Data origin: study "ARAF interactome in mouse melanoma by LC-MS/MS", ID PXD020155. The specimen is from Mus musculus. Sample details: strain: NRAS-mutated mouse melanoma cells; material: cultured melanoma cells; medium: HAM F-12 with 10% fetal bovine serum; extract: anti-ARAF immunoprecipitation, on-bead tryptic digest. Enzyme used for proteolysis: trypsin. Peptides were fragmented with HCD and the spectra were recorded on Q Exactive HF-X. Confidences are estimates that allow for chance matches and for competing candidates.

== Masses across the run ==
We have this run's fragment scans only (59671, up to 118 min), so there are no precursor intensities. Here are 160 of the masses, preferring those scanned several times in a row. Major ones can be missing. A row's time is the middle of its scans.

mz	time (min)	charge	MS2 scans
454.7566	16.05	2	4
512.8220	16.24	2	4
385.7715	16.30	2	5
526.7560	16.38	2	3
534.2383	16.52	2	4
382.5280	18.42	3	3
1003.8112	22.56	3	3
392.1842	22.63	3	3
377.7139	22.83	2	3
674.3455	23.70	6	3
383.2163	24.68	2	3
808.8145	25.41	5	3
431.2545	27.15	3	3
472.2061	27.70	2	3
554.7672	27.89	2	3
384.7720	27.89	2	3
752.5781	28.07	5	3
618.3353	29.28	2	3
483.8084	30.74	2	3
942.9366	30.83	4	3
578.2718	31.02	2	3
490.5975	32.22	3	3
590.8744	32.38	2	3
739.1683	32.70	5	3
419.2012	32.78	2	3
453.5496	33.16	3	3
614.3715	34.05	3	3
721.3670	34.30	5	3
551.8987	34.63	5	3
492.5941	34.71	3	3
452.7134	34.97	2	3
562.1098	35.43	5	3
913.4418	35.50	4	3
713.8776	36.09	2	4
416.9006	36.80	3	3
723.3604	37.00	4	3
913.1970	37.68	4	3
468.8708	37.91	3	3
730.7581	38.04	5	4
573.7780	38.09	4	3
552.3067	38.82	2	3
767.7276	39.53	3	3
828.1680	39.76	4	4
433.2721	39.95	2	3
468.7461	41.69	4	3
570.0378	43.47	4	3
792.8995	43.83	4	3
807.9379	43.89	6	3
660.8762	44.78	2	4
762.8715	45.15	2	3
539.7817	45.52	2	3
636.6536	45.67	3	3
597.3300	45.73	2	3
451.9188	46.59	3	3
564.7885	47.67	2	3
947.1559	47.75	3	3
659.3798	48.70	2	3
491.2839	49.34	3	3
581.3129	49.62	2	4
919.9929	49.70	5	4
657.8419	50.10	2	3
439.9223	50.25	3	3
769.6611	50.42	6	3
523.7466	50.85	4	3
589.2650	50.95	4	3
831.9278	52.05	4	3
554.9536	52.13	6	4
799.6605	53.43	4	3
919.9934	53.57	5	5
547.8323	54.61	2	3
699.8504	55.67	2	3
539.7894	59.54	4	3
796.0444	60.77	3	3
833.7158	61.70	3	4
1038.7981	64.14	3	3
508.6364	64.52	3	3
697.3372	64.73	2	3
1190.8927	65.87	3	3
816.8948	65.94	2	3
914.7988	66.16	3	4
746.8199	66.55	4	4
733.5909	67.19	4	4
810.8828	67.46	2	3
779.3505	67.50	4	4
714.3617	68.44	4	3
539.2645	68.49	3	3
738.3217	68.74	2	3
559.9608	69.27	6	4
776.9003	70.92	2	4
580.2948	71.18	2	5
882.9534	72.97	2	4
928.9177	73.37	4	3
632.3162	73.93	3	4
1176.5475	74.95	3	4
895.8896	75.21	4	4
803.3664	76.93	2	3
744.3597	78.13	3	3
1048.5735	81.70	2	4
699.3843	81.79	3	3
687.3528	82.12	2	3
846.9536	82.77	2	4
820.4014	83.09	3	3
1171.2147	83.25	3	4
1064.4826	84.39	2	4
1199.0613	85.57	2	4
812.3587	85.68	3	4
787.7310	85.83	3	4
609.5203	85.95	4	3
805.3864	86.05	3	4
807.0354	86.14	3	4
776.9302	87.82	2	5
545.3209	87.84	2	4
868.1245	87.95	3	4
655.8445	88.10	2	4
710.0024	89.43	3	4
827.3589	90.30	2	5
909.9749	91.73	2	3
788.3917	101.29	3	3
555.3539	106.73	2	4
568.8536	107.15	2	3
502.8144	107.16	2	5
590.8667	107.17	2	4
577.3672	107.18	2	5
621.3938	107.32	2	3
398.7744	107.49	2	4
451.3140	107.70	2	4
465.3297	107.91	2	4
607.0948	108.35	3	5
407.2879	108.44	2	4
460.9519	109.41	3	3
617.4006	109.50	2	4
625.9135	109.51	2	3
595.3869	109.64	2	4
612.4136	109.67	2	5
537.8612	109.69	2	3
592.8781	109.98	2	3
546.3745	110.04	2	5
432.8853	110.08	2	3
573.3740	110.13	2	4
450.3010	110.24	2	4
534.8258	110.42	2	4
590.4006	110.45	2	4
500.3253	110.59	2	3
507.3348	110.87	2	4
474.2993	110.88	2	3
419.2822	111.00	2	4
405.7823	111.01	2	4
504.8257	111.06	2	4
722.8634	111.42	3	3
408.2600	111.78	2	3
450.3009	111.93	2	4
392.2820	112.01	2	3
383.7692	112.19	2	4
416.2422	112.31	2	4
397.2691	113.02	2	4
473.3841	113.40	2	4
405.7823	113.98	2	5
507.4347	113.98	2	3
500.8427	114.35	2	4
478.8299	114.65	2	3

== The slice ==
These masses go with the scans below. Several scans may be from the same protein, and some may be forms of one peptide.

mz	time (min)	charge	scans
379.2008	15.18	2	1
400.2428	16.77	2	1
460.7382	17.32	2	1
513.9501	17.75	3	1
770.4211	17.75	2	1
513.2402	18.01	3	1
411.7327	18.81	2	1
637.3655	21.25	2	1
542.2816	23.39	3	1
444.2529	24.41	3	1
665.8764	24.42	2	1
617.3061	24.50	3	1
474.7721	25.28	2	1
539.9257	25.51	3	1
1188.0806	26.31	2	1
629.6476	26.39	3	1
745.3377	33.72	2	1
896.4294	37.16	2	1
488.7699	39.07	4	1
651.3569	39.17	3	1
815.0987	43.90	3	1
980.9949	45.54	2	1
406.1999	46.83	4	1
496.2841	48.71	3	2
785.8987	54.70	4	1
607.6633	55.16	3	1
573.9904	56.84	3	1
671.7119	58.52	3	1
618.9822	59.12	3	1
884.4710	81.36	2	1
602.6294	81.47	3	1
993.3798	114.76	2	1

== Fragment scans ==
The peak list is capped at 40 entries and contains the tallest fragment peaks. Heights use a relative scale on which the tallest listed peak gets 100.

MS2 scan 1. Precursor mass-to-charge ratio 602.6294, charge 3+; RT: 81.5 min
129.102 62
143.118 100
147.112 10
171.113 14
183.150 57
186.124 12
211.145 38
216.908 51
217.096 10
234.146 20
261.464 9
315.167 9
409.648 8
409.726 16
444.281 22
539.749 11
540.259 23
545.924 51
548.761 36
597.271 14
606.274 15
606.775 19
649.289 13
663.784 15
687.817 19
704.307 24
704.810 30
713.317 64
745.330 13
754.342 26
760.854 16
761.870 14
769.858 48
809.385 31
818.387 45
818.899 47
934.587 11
Peak labels:
147.112	y1 +K
234.146	y2 +S
444.281	y4 +PI
606.274	y11^2+
663.784	y12^2+ +D
713.317	y13^2+ +V
769.858	y14^2+ +L
818.387	y15^2+ +P
545.924	y15^3+
171.113	b2 +GL
129.102	y1-H2O
597.271	y11-H2O^2+
704.307	y13-H2O^2+
704.810	y13-NH3^2+
760.854	y14-H2O^2+
809.385	y15-H2O^2+
143.118	a2
183.150	LP-CO internal
211.145	LP internal
315.167	NTV internal
606.775	y11^2+ isotope
Assignment: GLPLVDDGGWNTVPISK with a calcium ion in place of two protons (+37.947 Da) (unlocalised)
Conf.: 0.90
Source protein: Eukaryotic translation initiation factor 4 gamma 1 (Eif4g1, Q6NZJ6)

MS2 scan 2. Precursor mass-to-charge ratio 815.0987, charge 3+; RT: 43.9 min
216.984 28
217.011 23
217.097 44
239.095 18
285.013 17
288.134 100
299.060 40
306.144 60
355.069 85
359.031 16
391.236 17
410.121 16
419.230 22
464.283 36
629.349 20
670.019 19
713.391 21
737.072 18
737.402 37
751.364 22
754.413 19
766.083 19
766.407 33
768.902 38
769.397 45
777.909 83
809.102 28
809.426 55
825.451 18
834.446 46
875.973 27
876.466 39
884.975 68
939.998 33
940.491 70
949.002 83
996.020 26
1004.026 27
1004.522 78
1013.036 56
Peak labels:
464.283	y7^2+
629.349	y10^2+ +NTD
777.909	y13^2+ +PAE
834.446	y14^2+ +L
884.975	y15^2+ +T
949.002	y16^2+ +Q
1013.036	y17^2+ +Q
713.391	y18^3+ +L
306.144	b3 +FSA
419.230	b4 +L
768.902	y13-H2O^2+
769.397	y13-NH3^2+
825.451	y14-H2O^2+
875.973	y15-H2O^2+
876.466	y15-NH3^2+
939.998	y16-H2O^2+
940.491	y16-NH3^2+
1004.026	y17-H2O^2+
1004.522	y17-NH3^2+
217.097	b2-H2O
288.134	b3-H2O
391.236	a4
809.102	prec-H2O^3+
809.426	prec-NH3^3+
Assignment: FSALQQTLPAENTDNRRVVQR
Conf.: 0.90
Source protein: Eukaryotic translation initiation factor 4 gamma 1 (Eif4g1, Q6NZJ6)

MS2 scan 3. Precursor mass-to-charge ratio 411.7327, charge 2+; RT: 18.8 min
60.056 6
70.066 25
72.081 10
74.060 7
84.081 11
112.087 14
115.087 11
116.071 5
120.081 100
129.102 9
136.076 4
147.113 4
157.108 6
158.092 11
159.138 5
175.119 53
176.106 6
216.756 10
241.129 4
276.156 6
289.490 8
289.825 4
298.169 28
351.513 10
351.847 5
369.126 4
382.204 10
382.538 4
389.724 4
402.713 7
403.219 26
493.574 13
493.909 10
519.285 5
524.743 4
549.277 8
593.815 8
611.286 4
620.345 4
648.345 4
Peak labels: -
Assignment: unidentified

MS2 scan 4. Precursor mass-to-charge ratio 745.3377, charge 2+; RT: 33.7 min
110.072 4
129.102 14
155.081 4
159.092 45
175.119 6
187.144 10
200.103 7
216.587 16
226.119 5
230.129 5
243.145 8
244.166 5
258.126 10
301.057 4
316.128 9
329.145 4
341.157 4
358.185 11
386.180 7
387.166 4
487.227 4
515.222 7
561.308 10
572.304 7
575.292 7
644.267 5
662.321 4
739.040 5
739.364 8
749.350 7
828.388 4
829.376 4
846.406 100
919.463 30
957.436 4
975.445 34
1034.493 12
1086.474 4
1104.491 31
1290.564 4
Peak labels:
175.119	y1 +R
575.292	y6
662.321	y7 +S
749.350	y8 +S
846.406	y9 +P
975.445	y10 +E
1104.491	y11 +E
1290.564	y12 +W
200.103	b3 +GAA
386.180	b4 +W
515.222	b5 +E
644.267	b6 +E
828.388	y9-H2O
829.376	y9-NH3
957.436	y10-H2O
1086.474	y11-H2O
358.185	a4
487.227	a5
230.129	AW-CO internal
258.126	AW internal
316.128	WE internal
329.145	PSSG internal
387.166	AWE internal
159.092	W immonium
Assignment: GAAWEEPSSGNGTAR
Conf.: 0.99
Source protein: Protein RCC2 (Rcc2, Q8BK67)

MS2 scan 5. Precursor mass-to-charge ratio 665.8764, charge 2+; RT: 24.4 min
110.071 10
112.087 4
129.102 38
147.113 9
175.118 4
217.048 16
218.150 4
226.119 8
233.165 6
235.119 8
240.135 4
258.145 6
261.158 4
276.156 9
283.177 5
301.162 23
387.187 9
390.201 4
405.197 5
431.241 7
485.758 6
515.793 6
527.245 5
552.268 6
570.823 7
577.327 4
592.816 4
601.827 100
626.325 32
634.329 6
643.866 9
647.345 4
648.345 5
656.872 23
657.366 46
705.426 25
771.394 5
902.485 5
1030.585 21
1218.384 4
Peak labels:
147.113	y1 +K
705.426	y6
1030.585	y9 +PID
515.793	y9^2+
301.162	b3 +GSR
626.325	b6 +PID
485.758	b9^2+ +TSR
592.816	b11^2+ +LT
129.102	y1-H2O
656.872	prec-H2O^2+
657.366	prec-NH3^2+
112.087	R-NH3 immonium
Assignment: GSRPIDTSRLTK
Conf.: 0.90
Source protein: Eukaryotic translation initiation factor 4 gamma 1 (Eif4g1, Q6NZJ6)

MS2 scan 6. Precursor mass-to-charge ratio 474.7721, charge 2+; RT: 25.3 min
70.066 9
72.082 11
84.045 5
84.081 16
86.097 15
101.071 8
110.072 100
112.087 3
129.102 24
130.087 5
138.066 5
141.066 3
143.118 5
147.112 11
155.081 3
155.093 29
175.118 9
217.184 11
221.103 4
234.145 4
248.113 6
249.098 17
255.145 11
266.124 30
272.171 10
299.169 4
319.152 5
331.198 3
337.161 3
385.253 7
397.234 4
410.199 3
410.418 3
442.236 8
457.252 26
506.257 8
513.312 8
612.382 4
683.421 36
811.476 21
Peak labels:
175.118	y1 +R
272.171	y2 +P
385.253	y3 +L
513.312	y4 +Q
612.382	y5 +V
683.421	y6 +A
811.476	y7 +Q
266.124	b2 +HQ
337.161	b3 +A
255.145	y2-NH3
248.113	b2-H2O
249.098	b2-NH3
319.152	b3-H2O
299.169	QAV internal
70.066	P immonium
72.082	V immonium
84.045	Q-NH3 immonium
86.097	L/I immonium
101.071	Q immonium
110.072	H immonium
112.087	R-NH3 immonium
Assignment: HQAVQLPR
Conf.: 0.99
Source protein: Polypyrimidine tract-binding protein 3 (Ptbp3, Q8BHD7)

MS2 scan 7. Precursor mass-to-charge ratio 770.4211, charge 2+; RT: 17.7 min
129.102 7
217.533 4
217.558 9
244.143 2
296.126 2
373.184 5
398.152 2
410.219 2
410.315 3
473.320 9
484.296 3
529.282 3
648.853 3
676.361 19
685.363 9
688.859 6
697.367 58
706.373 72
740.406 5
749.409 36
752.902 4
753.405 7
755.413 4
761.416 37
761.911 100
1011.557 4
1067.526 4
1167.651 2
Peak labels:
473.320	y4
1011.557	y9
1167.651	y10 +R
648.853	y11^2+ +E
244.143	b2 +SR
373.184	b3 +E
529.282	b4 +R
1067.526	b9
697.367	b12^2+ +GLR
129.102	y1-H2O
688.859	b12-NH3^2+
761.416	prec-H2O^2+
761.911	prec-NH3^2+
Assignment: SRERPSQPEGLRK
Conf.: 0.90
Source protein: Eukaryotic translation initiation factor 4 gamma 1 (Eif4g1, Q6NZJ6)

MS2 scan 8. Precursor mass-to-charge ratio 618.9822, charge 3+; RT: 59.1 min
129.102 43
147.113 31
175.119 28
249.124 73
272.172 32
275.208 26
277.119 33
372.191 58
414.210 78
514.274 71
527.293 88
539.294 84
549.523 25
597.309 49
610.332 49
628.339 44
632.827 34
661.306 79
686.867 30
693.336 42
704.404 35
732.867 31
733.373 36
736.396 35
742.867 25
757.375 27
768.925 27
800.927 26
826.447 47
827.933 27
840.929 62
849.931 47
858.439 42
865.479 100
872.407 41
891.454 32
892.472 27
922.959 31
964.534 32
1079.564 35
Peak labels:
147.113	y1 +K
275.208	y2 +K
865.479	y8
964.534	y9 +V
1079.564	y10 +D
632.827	y12^2+ +GQ
732.867	y14^2+ +AE
277.119	b2 +EF
129.102	y1-H2O
704.404	y6-NH3
372.191	b3-H2O
249.124	a2
733.373	y14^2+ isotope
Assignment: EFLAEGQDVGSFVAEKK isolated at M+1
Conf.: 0.99
Source protein: Eukaryotic translation initiation factor 4 gamma 1 (Eif4g1, Q6NZJ6)

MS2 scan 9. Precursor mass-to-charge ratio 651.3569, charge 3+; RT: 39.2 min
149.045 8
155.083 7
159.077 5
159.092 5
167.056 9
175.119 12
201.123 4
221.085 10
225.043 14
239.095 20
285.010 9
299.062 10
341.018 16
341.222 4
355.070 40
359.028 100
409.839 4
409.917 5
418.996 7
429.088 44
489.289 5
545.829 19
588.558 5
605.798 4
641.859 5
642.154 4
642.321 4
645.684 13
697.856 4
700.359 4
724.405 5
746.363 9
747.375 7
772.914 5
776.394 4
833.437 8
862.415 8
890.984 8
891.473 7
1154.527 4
Peak labels:
175.119	y1 +R
724.405	y8
489.289	y10^2+ +PR
545.829	y11^2+ +L
772.914	y17^2+
155.083	b2 +GP
862.415	b10
890.984	y19-NH3^2+
747.375	b17-NH3^2+
645.684	prec-NH3^3+
Assignment: GPPRGGPGGELPRGPAGLGPR
Conf.: 0.90
Source protein: Eukaryotic translation initiation factor 4 gamma 1 (Eif4g1, Q6NZJ6)

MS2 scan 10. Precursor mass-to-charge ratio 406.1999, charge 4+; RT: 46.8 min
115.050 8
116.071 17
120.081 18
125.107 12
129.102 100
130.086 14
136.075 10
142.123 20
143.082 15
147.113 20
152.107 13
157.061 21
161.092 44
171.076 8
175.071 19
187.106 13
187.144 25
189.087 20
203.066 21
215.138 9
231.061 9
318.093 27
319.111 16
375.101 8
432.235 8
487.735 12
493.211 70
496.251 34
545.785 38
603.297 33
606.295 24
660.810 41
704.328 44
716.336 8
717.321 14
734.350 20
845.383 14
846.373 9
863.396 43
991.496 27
Peak labels: -
Assignment: none found

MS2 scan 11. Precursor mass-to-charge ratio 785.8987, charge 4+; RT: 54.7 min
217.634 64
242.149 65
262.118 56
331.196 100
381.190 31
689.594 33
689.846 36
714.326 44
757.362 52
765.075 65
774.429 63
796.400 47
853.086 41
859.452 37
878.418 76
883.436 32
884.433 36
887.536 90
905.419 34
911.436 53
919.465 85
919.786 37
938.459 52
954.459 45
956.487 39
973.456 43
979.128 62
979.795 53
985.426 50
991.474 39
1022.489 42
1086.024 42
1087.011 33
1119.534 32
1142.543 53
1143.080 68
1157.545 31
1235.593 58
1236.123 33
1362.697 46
Peak labels:
331.196	y3 +PSK
774.429	y7
1362.697	y13
1086.024	y21^2+
853.086	y25^3+
242.149	b3 +GIA
Assignment: GIASGPTSSVLGAHTENQASSDSVLSDKLPSK
Conf.: 0.60
Source protein: Round spermatid basic protein 1-like (Rsbn1l, D3Z0K6), if the peptide is right

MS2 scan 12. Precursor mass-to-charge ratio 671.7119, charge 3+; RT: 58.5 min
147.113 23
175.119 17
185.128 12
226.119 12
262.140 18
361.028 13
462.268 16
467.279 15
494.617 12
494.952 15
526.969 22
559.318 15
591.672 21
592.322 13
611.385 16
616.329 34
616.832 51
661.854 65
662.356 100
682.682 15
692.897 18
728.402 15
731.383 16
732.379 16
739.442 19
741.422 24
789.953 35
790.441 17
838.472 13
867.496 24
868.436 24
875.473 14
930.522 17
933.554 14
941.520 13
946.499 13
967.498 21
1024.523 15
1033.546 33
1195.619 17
Peak labels:
147.113	y1 +K
728.402	y6
875.473	y7 +F
946.499	y8 +A
1033.546	y9 +S
611.385	b5
739.442	b6 +Q
867.496	b7 +Q
Assignment: VRELLQQISAFDNVPRK
Conf.: 0.99
Source protein: Cell growth-regulating nucleolar protein (Lyar, Q08288)

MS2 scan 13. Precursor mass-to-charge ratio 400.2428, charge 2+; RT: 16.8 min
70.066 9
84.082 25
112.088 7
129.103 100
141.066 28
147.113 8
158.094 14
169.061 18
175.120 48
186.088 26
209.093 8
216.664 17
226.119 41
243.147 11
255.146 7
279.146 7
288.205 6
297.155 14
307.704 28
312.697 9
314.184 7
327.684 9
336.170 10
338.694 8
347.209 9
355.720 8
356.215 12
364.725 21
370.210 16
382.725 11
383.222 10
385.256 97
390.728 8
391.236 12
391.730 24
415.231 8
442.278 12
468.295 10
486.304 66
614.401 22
Peak labels:
175.120	y1 +R
288.205	y2 +L
385.256	y3 +P
486.304	y4 +T
614.401	y5 +K
307.704	y5^2+
364.725	y6^2+ +N
186.088	b2 +AN
314.184	b3 +K
415.231	b4 +T
468.295	y4-H2O
355.720	y6-H2O^2+
356.215	y6-NH3^2+
169.061	b2-NH3
297.155	b3-NH3
158.094	a2
391.236	prec-H2O^2+
391.730	prec-NH3^2+
243.147	NK internal
70.066	P immonium
84.082	K-NH3 immonium
112.088	R-NH3 immonium
Assignment: ANKTPLR
Conf.: 0.99
Source protein: Eukaryotic translation initiation factor 4 gamma 1 (Eif4g1, Q6NZJ6) (or a close relative)

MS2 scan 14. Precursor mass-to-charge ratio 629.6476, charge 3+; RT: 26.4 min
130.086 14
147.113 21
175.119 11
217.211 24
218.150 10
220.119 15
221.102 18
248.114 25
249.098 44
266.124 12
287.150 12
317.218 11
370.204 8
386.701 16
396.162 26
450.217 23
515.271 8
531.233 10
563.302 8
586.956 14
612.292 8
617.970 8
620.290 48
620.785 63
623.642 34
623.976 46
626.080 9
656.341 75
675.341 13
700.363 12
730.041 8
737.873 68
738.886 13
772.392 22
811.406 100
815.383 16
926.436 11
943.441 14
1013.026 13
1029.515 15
Peak labels:
175.119	y1 +R
675.341	y7
772.392	y8 +P
386.701	y8^2+
656.341	y13^2+
737.873	y14^2+ +Y
811.406	y15^2+ +F
586.956	y16^3+ +H
266.124	b2 +QH
248.114	b2-H2O
249.098	b2-NH3
396.162	b3-NH3
623.642	prec-H2O^3+
623.976	prec-NH3^3+
Assignment: QHFYPSRAQPPSSAASR
Conf.: 0.90
Source protein: Eukaryotic translation initiation factor 4 gamma 1 (Eif4g1, Q6NZJ6)

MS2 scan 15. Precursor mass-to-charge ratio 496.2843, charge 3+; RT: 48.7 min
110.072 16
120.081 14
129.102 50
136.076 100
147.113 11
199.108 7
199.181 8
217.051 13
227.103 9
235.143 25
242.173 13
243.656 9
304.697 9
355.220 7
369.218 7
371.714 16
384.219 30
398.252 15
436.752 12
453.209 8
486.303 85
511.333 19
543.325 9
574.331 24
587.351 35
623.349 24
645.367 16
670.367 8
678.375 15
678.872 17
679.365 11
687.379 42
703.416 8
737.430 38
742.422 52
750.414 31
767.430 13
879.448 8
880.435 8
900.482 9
Peak labels:
486.303	y4
243.656	y4^2+
587.351	y5 +T
750.414	y6 +Y
879.448	y7 +E
623.349	y10^2+ +RLP
687.379	y11^2+ +Q
398.252	b3 +LQR
511.333	b4 +L
304.697	b5^2+ +P
737.430	b6 +E
369.218	b6^2+
678.375	b11^2+
235.143	y4-NH3^2+
678.872	y11-NH3^2+
199.108	TP internal
227.103	PE internal
136.076	Y immonium
Assignment: LQRLPEYTPRTL
Conf.: 0.99
Source protein: Protein RCC2 (Rcc2, Q8BK67)

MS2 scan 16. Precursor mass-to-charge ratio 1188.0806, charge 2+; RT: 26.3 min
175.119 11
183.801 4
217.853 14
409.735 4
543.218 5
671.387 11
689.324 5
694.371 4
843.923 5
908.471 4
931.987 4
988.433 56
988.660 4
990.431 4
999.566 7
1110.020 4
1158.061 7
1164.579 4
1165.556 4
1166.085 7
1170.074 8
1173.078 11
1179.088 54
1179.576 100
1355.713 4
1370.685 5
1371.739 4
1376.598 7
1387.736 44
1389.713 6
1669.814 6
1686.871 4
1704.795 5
Peak labels:
175.119	y1 +R
671.387	y6
999.566	y9 +ATR
1387.736	y13
694.371	y13^2+
843.923	y16^2+ +PSD
689.324	b9
988.433	b12 +PSD
1376.598	b16
1704.795	b19 +ATR
1669.814	y16-NH3
543.218	b8-H2O
1179.088	prec-H2O^2+
1179.576	prec-NH3^2+
Assignment: GSSGGSGAKPSDTASEATRPATLNR
Conf.: 0.60
Source protein: Eukaryotic translation initiation factor 4 gamma 1 (Eif4g1, Q6NZJ6), if the peptide is right

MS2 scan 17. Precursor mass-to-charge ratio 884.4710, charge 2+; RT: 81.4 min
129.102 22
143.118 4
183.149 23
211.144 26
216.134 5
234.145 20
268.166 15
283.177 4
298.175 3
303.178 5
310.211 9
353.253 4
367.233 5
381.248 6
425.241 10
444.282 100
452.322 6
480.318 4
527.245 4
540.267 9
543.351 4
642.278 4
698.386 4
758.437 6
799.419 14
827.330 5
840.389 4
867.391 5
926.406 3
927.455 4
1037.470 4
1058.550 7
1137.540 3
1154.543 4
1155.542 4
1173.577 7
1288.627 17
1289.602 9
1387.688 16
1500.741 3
Relative to scan 1, the neutral mass is about 37.94 Da lighter. Shared peaks include that scan's y2 and y4. Moved by the same mass, divided by the ion's charge: that scan's y15^2+ to 799.419.
Peak labels:
234.145	y2 +SK
444.282	y4 +PI
543.351	y5 +V
758.437	y7 +NT
1058.550	y10 +GGW
1173.577	y11 +D
1288.627	y12 +D
1387.688	y13 +V
1500.741	y14 +L
799.419	y15^2+ +P
268.166	b3 +GLP
381.248	b4 +L
480.318	b5 +V
129.102	y1-H2O
216.134	y2-H2O
143.118	a2
353.253	a4
452.322	a5
183.149	LP-CO internal
211.144	LP internal
298.175	TVP internal
310.211	PLV internal
425.241	PLVD internal
540.267	PLVDD internal
Assignment: GLPLVDDGGWNTVPISK
Conf.: 0.99
Source protein: Eukaryotic translation initiation factor 4 gamma 1 (Eif4g1, Q6NZJ6)

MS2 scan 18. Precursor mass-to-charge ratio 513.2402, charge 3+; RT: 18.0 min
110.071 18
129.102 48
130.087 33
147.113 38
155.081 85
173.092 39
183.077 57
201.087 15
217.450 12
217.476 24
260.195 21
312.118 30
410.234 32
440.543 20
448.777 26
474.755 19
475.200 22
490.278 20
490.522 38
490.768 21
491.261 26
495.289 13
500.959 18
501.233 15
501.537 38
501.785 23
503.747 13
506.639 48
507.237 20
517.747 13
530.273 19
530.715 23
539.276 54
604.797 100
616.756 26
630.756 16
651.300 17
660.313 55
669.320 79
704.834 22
Peak labels:
147.113	y1 +K
260.195	y2 +I
410.234	y6^2+
474.755	y7^2+ +E
539.276	y8^2+ +E
604.797	y9^2+ +M
669.320	y10^2+ +E
704.834	y11^2+ +A
201.087	b2 +EA
129.102	y1-H2O
130.087	y1-NH3
530.273	y8-H2O^2+
660.313	y10-H2O^2+
183.077	b2-H2O
312.118	b3-H2O
630.756	b10-H2O^2+
173.092	a2
507.237	prec-H2O^3+
110.071	H immonium
Assignment: EAEMEEHREHIK
Conf.: 0.99
Source protein: Eukaryotic translation initiation factor 4 gamma 1 (Eif4g1, Q6NZJ6)

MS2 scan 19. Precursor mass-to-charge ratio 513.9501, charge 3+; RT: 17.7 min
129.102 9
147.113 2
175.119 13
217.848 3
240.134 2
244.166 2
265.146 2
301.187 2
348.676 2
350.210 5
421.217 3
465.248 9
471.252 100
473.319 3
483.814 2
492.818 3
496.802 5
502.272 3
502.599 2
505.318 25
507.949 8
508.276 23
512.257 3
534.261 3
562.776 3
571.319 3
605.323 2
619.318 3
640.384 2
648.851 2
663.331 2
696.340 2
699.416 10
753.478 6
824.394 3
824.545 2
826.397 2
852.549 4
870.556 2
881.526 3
Peak labels:
147.113	y1 +K
473.319	y4 +GLR
699.416	y6 +PE
350.210	y6^2+
648.851	y11^2+
265.146	b4^2+
421.217	b7^2+ +PSQ
534.261	b9^2+ +PE
562.776	b10^2+ +G
619.318	b11^2+ +L
129.102	y1-H2O
512.257	b4-NH3
696.340	b6-NH3
348.676	b6-NH3^2+
824.394	b7-NH3
507.949	prec-H2O^3+
508.276	prec-NH3^3+
Assignment: SRERPSQPEGLRK
Conf.: 0.99
Source protein: Eukaryotic translation initiation factor 4 gamma 1 (Eif4g1, Q6NZJ6)

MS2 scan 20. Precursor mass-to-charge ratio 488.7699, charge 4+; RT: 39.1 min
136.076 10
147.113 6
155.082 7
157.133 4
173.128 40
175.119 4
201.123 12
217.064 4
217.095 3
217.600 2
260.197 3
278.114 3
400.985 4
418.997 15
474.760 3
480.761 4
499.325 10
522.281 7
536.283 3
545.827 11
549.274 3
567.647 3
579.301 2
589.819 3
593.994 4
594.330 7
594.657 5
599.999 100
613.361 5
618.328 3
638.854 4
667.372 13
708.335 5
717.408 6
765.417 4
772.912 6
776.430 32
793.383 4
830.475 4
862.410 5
The same neutral mass as scan 9, in a different charge state and at about the same time. Recurring here: scan 9's b2, b10, y1, y11^2+ and y17^2+.
Peak labels:
175.119	y1 +R
545.827	y11^2+
638.854	y13^2+ +GE
667.372	y14^2+ +G
772.912	y17^2+ +GGP
567.647	y18^3+ +R
599.999	y19^3+ +P
155.082	b2 +GP
522.281	b6
862.410	b10
Assignment: GPPRGGPGGELPRGPAGLGPR
Conf.: 0.90
Source protein: Eukaryotic translation initiation factor 4 gamma 1 (Eif4g1, Q6NZJ6)

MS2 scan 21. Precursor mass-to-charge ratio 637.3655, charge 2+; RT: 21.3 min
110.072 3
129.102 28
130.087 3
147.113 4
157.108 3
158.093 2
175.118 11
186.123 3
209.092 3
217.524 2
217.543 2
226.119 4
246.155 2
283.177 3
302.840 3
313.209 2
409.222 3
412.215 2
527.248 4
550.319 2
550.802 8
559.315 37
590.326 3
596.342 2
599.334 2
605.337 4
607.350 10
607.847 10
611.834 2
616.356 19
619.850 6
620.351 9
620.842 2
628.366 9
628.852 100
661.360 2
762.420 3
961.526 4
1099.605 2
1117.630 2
Peak labels:
175.118	y1 +R
596.342	y5
961.526	y10
1117.630	y11 +R
559.315	y11^2+
313.209	b2 +RR
1099.605	b11
550.319	b11^2+
157.108	y1-H2O
158.093	y1-NH3
550.802	y11-NH3^2+
661.360	b7-NH3
628.366	prec-H2O^2+
628.852	prec-NH3^2+
Assignment: RRGGPPGPPINR
Conf.: 0.90
Source protein: Eukaryotic translation initiation factor 4 gamma 1 (Eif4g1, Q6NZJ6)

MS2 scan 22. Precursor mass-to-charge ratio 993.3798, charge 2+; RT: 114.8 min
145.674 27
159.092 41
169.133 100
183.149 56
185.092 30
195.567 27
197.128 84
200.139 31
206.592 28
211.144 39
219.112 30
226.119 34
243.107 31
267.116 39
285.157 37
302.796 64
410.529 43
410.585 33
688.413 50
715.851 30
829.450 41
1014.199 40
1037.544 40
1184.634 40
Peak labels: -
Assignment: unknown

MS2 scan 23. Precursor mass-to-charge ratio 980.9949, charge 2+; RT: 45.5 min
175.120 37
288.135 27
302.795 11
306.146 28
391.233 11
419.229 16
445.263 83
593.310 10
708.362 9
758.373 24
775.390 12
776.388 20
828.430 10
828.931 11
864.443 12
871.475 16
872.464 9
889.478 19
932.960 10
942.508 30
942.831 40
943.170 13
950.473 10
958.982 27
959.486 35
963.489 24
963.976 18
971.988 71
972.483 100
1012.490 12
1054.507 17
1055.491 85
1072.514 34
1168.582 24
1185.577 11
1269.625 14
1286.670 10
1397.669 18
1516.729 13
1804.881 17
Against scan 2, the neutral mass is about 482.30 Da lighter. Recurring here: scan 2's b3 and b4. Shifted by that mass, divided by the ion's charge: scan 2's y14^2+ to 593.310 (y10^2+ here).
Peak labels:
175.120	y1 +R
445.263	y3 +NR
775.390	y6 +NTD
1072.514	y9 +PAE
593.310	y10^2+ +L
828.430	y14^2+
306.146	b3 +FSA
419.229	b4 +L
776.388	b7 +QQT
889.478	b8 +L
1516.729	b14
1054.507	y9-H2O
1055.491	y9-NH3
1269.625	y11-NH3
1397.669	y12-NH3
288.135	b3-H2O
758.373	b7-H2O
871.475	b8-H2O
872.464	b8-NH3
391.233	a4
971.988	prec-H2O^2+
972.483	prec-NH3^2+
828.931	y14^2+ isotope
Assignment: FSALQQTLPAENTDNRR
Conf.: 0.99
Source protein: Eukaryotic translation initiation factor 4 gamma 1 (Eif4g1, Q6NZJ6)

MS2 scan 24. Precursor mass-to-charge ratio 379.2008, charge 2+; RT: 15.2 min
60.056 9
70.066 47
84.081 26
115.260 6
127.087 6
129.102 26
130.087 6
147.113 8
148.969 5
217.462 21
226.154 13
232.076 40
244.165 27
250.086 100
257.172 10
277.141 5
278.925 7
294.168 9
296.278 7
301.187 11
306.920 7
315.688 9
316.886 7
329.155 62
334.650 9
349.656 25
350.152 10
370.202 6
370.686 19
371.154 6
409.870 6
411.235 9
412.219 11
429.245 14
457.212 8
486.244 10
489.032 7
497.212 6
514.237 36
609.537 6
Peak labels:
147.113	y1 +K
244.165	y2 +P
301.187	y3 +G
429.245	y4 +Q
329.155	b3 +RGD
457.212	b4 +Q
514.237	b5 +G
129.102	y1-H2O
130.087	y1-NH3
226.154	y2-H2O
411.235	y4-H2O
412.219	y4-NH3
497.212	b5-NH3
486.244	a5
370.686	prec-NH3^2+
70.066	P immonium
84.081	K-NH3 immonium
Assignment: RGDQGPK
Conf.: 0.98
Source protein: Eukaryotic translation initiation factor 4 gamma 1 (Eif4g1, Q6NZJ6)

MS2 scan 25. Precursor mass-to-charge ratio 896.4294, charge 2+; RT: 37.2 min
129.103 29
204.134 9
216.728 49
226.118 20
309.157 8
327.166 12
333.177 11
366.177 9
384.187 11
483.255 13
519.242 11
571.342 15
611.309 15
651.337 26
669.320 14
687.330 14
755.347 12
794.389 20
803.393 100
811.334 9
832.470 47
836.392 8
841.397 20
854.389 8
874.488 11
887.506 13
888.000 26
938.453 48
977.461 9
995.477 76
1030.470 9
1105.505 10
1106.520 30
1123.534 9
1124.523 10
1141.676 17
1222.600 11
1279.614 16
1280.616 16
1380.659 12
Peak labels:
204.134	y2 +GK
333.177	y3 +E
519.242	y5 +GE
687.330	y7 +PA
841.397	y9 +PG
938.453	y10 +P
995.477	y11 +G
1123.534	y12 +Q
1222.600	y13 +V
1279.614	y14 +G
1380.659	y15 +T
803.393	y18^2+ +PGA
669.320	b8
854.389	b10 +QG
129.103	y1-H2O
977.461	y11-H2O
1106.520	y12-NH3
794.389	y18-H2O^2+
836.392	b10-H2O
226.118	PGA internal
309.157	GPPG internal
327.166	PGAT internal
384.187	PGATG internal
483.255	PGATGV internal
1280.616	y14 isotope
Assignment: GEPGATGVQGPPGPAGEEGK
Conf.: 0.99
Source protein: Collagen alpha-1(I) chain (Col1a1, P11087)

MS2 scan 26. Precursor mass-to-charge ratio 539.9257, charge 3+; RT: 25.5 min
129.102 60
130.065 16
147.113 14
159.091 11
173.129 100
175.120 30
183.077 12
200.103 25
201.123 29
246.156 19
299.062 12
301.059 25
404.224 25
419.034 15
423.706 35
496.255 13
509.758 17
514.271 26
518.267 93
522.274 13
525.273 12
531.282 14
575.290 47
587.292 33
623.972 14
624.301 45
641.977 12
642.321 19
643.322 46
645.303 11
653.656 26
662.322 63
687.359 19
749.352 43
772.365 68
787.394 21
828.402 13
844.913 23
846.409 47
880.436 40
Compared with scan 4, the neutral mass is about 128.09 Da heavier. Shared peaks include that scan's y1, y6, y7, y8 and y9. Moved by the same mass: scan 4's b4 to 514.271 (b5 here), b5 to 643.322 (b6 here), b6 to 772.365 (b7 here).
Peak labels:
175.120	y1 +R
246.156	y2 +A
404.224	y4 +GT
518.267	y5 +N
575.290	y6 +G
662.322	y7 +S
749.352	y8 +S
846.409	y9 +P
423.706	y9^2+
514.271	b5
643.322	b6 +E
772.365	b7 +E
645.303	y7-NH3
828.402	y9-H2O
200.103	GAA internal
159.091	W immonium
Assignment: KGAAWEEPSSGNGTAR
Conf.: 0.99
Source protein: Protein RCC2 (Rcc2, Q8BK67)

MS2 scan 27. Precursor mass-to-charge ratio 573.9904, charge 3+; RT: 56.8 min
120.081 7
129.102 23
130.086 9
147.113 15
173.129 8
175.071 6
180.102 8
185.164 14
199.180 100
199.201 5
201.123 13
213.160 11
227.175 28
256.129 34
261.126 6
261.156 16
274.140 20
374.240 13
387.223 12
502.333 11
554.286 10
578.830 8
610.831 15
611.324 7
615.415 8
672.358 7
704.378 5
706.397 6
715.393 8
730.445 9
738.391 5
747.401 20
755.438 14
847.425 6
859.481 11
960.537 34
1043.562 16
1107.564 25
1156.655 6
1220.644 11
Peak labels:
147.113	y1 +K
261.156	y2 +N
374.240	y3 +L
502.333	y4 +K
615.415	y5 +I
730.445	y6 +D
859.481	y7 +E
960.537	y8 +T
1107.564	y9 +M(+15.99)
554.286	y9^2+
1220.644	y10 +I
610.831	y10^2+
747.401	y13^2+ +SSV
227.175	b2 +II
129.102	y1-H2O
130.086	y1-NH3
1156.655	y10-CH4SO
578.830	y10-CH4SO^2+
715.393	y13-CH4SO^2+
738.391	y13-H2O^2+
199.180	a2
173.129	IS-CO internal
175.071	SS internal
185.164	VI-CO internal
201.123	IS internal
213.160	VI internal
256.129	SSV-H2O internal
261.126	IM(+15.99) internal
274.140	SSV internal
387.223	ISSV internal
Assignment: IISSVIM(+15.99)TEDIKLNK
Conf.: 0.99
Source protein: Eukaryotic translation initiation factor 4 gamma 1 (Eif4g1, Q6NZJ6)

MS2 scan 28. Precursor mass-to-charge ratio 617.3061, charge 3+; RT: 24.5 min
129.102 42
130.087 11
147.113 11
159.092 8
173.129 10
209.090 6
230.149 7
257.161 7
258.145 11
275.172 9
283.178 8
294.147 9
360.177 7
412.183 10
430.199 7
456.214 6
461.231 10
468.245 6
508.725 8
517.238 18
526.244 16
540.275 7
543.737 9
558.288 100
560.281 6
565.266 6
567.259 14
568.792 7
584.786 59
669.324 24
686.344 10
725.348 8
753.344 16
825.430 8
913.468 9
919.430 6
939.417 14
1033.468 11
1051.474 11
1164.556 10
Peak labels:
147.113	y1 +K
275.172	y2 +Q
461.231	y4 +GE
558.288	y5 +P
686.344	y6 +Q
913.468	y8 +NI
1051.474	b9
526.244	b9^2+
1164.556	b10 +I
129.102	y1-H2O
130.087	y1-NH3
257.161	y2-H2O
258.145	y2-NH3
540.275	y5-H2O
669.324	y6-NH3
468.245	b4-H2O
360.177	b6-H2O^2+
919.430	b8-H2O
1033.468	b9-H2O
517.238	b9-H2O^2+
412.183	QPGE internal
Assignment: EDKIHNAENIQPGEQK
Conf.: 0.90
Source protein: Eukaryotic translation initiation factor 4 gamma 1 (Eif4g1, Q6NZJ6)

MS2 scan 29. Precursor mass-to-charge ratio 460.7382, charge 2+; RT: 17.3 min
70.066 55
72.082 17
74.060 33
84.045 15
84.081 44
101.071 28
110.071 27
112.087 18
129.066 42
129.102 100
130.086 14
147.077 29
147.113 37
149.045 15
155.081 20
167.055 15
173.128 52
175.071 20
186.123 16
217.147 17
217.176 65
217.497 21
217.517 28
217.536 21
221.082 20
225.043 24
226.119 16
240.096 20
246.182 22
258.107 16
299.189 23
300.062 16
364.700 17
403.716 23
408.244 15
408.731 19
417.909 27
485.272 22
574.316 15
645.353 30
Peak labels:
147.113	y1 +K
246.182	y2 +V
574.316	y5 +AQE
645.353	y6 +A
175.071	b2 +SS
129.102	y1-H2O
130.086	y1-NH3
485.272	y4-H2O
364.700	y7-H2O^2+
258.107	b3-H2O
147.077	a2
72.082	V immonium
74.060	T immonium
84.045	E-H2O immonium
84.081	K-NH3 immonium
101.071	Q immonium
Assignment: SSTAAQEVK
Conf.: 0.90
Source protein: Protein RCC2 (Rcc2, Q8BK67)

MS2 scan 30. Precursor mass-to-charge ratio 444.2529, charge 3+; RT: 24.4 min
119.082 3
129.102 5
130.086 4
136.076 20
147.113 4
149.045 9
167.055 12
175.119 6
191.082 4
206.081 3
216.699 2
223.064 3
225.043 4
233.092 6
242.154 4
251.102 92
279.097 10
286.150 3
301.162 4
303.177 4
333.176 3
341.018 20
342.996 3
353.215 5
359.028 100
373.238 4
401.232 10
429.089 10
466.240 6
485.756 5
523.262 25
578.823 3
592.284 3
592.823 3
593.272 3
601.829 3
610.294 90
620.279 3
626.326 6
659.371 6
The same neutral mass as scan 5, in a different charge state and at about the same time. Recurring here: scan 5's b3, b6, b9^2+, b11^2+ and y1.
Peak labels:
147.113	y1 +K
353.215	y6^2+
301.162	b3 +GSR
626.326	b6 +PID
485.756	b9^2+ +TSR
592.823	b11^2+ +LT
129.102	y1-H2O
130.086	y1-NH3
Assignment: GSRPIDTSRLTK
Conf.: 0.90
Source protein: Eukaryotic translation initiation factor 4 gamma 1 (Eif4g1, Q6NZJ6)

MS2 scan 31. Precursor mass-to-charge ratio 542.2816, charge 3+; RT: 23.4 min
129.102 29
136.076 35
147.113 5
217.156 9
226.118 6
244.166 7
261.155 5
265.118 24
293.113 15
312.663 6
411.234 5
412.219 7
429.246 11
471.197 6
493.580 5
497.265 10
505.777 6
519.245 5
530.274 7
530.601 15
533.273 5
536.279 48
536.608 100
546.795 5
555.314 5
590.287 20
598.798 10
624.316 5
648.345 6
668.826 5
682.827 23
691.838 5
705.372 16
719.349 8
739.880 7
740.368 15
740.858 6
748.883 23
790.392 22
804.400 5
Against scan 24, the neutral mass is about 867.44 Da heavier. Shared peaks include that scan's y1, y2 and y4.
Peak labels:
147.113	y1 +K
244.166	y2 +P
429.246	y4 +QG
505.777	y9^2+
555.314	y10^2+ +V
648.345	y11^2+ +W
705.372	y12^2+ +N
748.883	y13^2+ +S
598.798	b10^2+
129.102	y1-H2O
411.234	y4-H2O
412.219	y4-NH3
740.368	y7-NH3
497.265	y9-NH3^2+
546.795	y10-NH3^2+
590.287	b10-NH3^2+
682.827	b12-NH3^2+
536.279	prec-H2O^3+
536.608	prec-NH3^3+
Assignment: QSNWVPRRGDQGPK
Conf.: 0.99
Source protein: Eukaryotic translation initiation factor 4 gamma 1 (Eif4g1, Q6NZJ6)

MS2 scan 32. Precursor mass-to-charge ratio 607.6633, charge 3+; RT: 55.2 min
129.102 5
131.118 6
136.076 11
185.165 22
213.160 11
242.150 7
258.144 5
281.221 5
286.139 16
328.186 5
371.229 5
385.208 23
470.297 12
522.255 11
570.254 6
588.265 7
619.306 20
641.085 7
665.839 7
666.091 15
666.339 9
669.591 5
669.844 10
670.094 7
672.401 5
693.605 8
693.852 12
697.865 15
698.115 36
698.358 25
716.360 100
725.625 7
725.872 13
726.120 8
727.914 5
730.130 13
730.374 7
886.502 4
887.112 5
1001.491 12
Peak labels:
672.401	y13^2+
129.102	y1-H2O
258.144	y2-H2O
886.502	y9-NH3
727.914	y14-NH3^2+
136.076	Y immonium
Assignment: DAYQVILDGVKGGTKEK
Conf.: 0.60
Source protein: Apoptosis inhibitor 5 (Api5, O35841), if the peptide is right

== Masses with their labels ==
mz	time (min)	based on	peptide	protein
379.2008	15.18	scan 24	RGDQGPK	Eif4g1
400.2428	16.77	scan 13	ANKTPLR	Eif4g1 (or a close relative)
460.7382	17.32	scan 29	SSTAAQEVK	Rcc2
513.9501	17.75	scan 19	SRERPSQPEGLRK	Eif4g1
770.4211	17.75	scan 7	SRERPSQPEGLRK	Eif4g1
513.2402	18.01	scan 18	EAEMEEHREHIK	Eif4g1
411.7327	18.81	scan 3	unlabelled	-
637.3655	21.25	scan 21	RRGGPPGPPINR	Eif4g1
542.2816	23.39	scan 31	QSNWVPRRGDQGPK	Eif4g1
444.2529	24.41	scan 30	GSRPIDTSRLTK	Eif4g1
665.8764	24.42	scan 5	GSRPIDTSRLTK	Eif4g1
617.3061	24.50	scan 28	EDKIHNAENIQPGEQK	Eif4g1
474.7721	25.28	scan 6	HQAVQLPR	Ptbp3
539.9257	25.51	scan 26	KGAAWEEPSSGNGTAR	Rcc2
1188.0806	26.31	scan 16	GSSGGSGAKPSDTASEATRPATLNR (uncertain)	Eif4g1, if the peptide is right
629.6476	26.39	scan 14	QHFYPSRAQPPSSAASR	Eif4g1
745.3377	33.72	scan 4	GAAWEEPSSGNGTAR	Rcc2
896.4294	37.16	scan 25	GEPGATGVQGPPGPAGEEGK	Col1a1
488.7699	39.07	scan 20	GPPRGGPGGELPRGPAGLGPR	Eif4g1
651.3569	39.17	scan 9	GPPRGGPGGELPRGPAGLGPR	Eif4g1
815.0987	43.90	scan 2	FSALQQTLPAENTDNRRVVQR	Eif4g1
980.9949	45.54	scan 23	FSALQQTLPAENTDNRR	Eif4g1
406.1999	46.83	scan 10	unlabelled	-
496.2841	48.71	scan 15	LQRLPEYTPRTL	Rcc2
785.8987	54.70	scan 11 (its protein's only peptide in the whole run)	GIASGPTSSVLGAHTENQASSDSVLSDKLPSK (uncertain)	Rsbn1l, if the peptide is right (rests on one peptide)
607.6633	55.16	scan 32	DAYQVILDGVKGGTKEK (uncertain)	Api5, if the peptide is right
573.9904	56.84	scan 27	IISSVIM(+15.99)TEDIKLNK	Eif4g1
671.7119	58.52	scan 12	VRELLQQISAFDNVPRK	Lyar
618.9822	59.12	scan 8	EFLAEGQDVGSFVAEKK isolated at M+1	Eif4g1
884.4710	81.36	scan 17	GLPLVDDGGWNTVPISK	Eif4g1
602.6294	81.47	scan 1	GLPLVDDGGWNTVPISK with a calcium ion in place of two protons (+37.947 Da) (unlocalised)	Eif4g1
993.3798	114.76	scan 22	unlabelled	-

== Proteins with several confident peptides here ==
- Scans 1, 2, 5, 7, 8, 9, 13, 14, 17, 18, 19, 20, 21, 23, 24, 27, 28, 30 and 31: 15 peptides of Eukaryotic translation initiation factor 4 gamma 1 (Eif4g1, Q6NZJ6). These scans cover residues 56-72, 582-597, 648-654, 686-706, 719-733, 991-1004, 1012-1023, 1035-1075, 1125-1145, 1196-1208 and 1405-1421 of its 1600 residues. 1 of the peptides could also come from a close relative. Scan 16 may belong here too.
- Scans 4, 15, 26 and 29: 4 peptides of Protein RCC2 (Rcc2, Q8BK67). These scans cover residues 5-20, 469-477 and 509-520 of its 520 residues.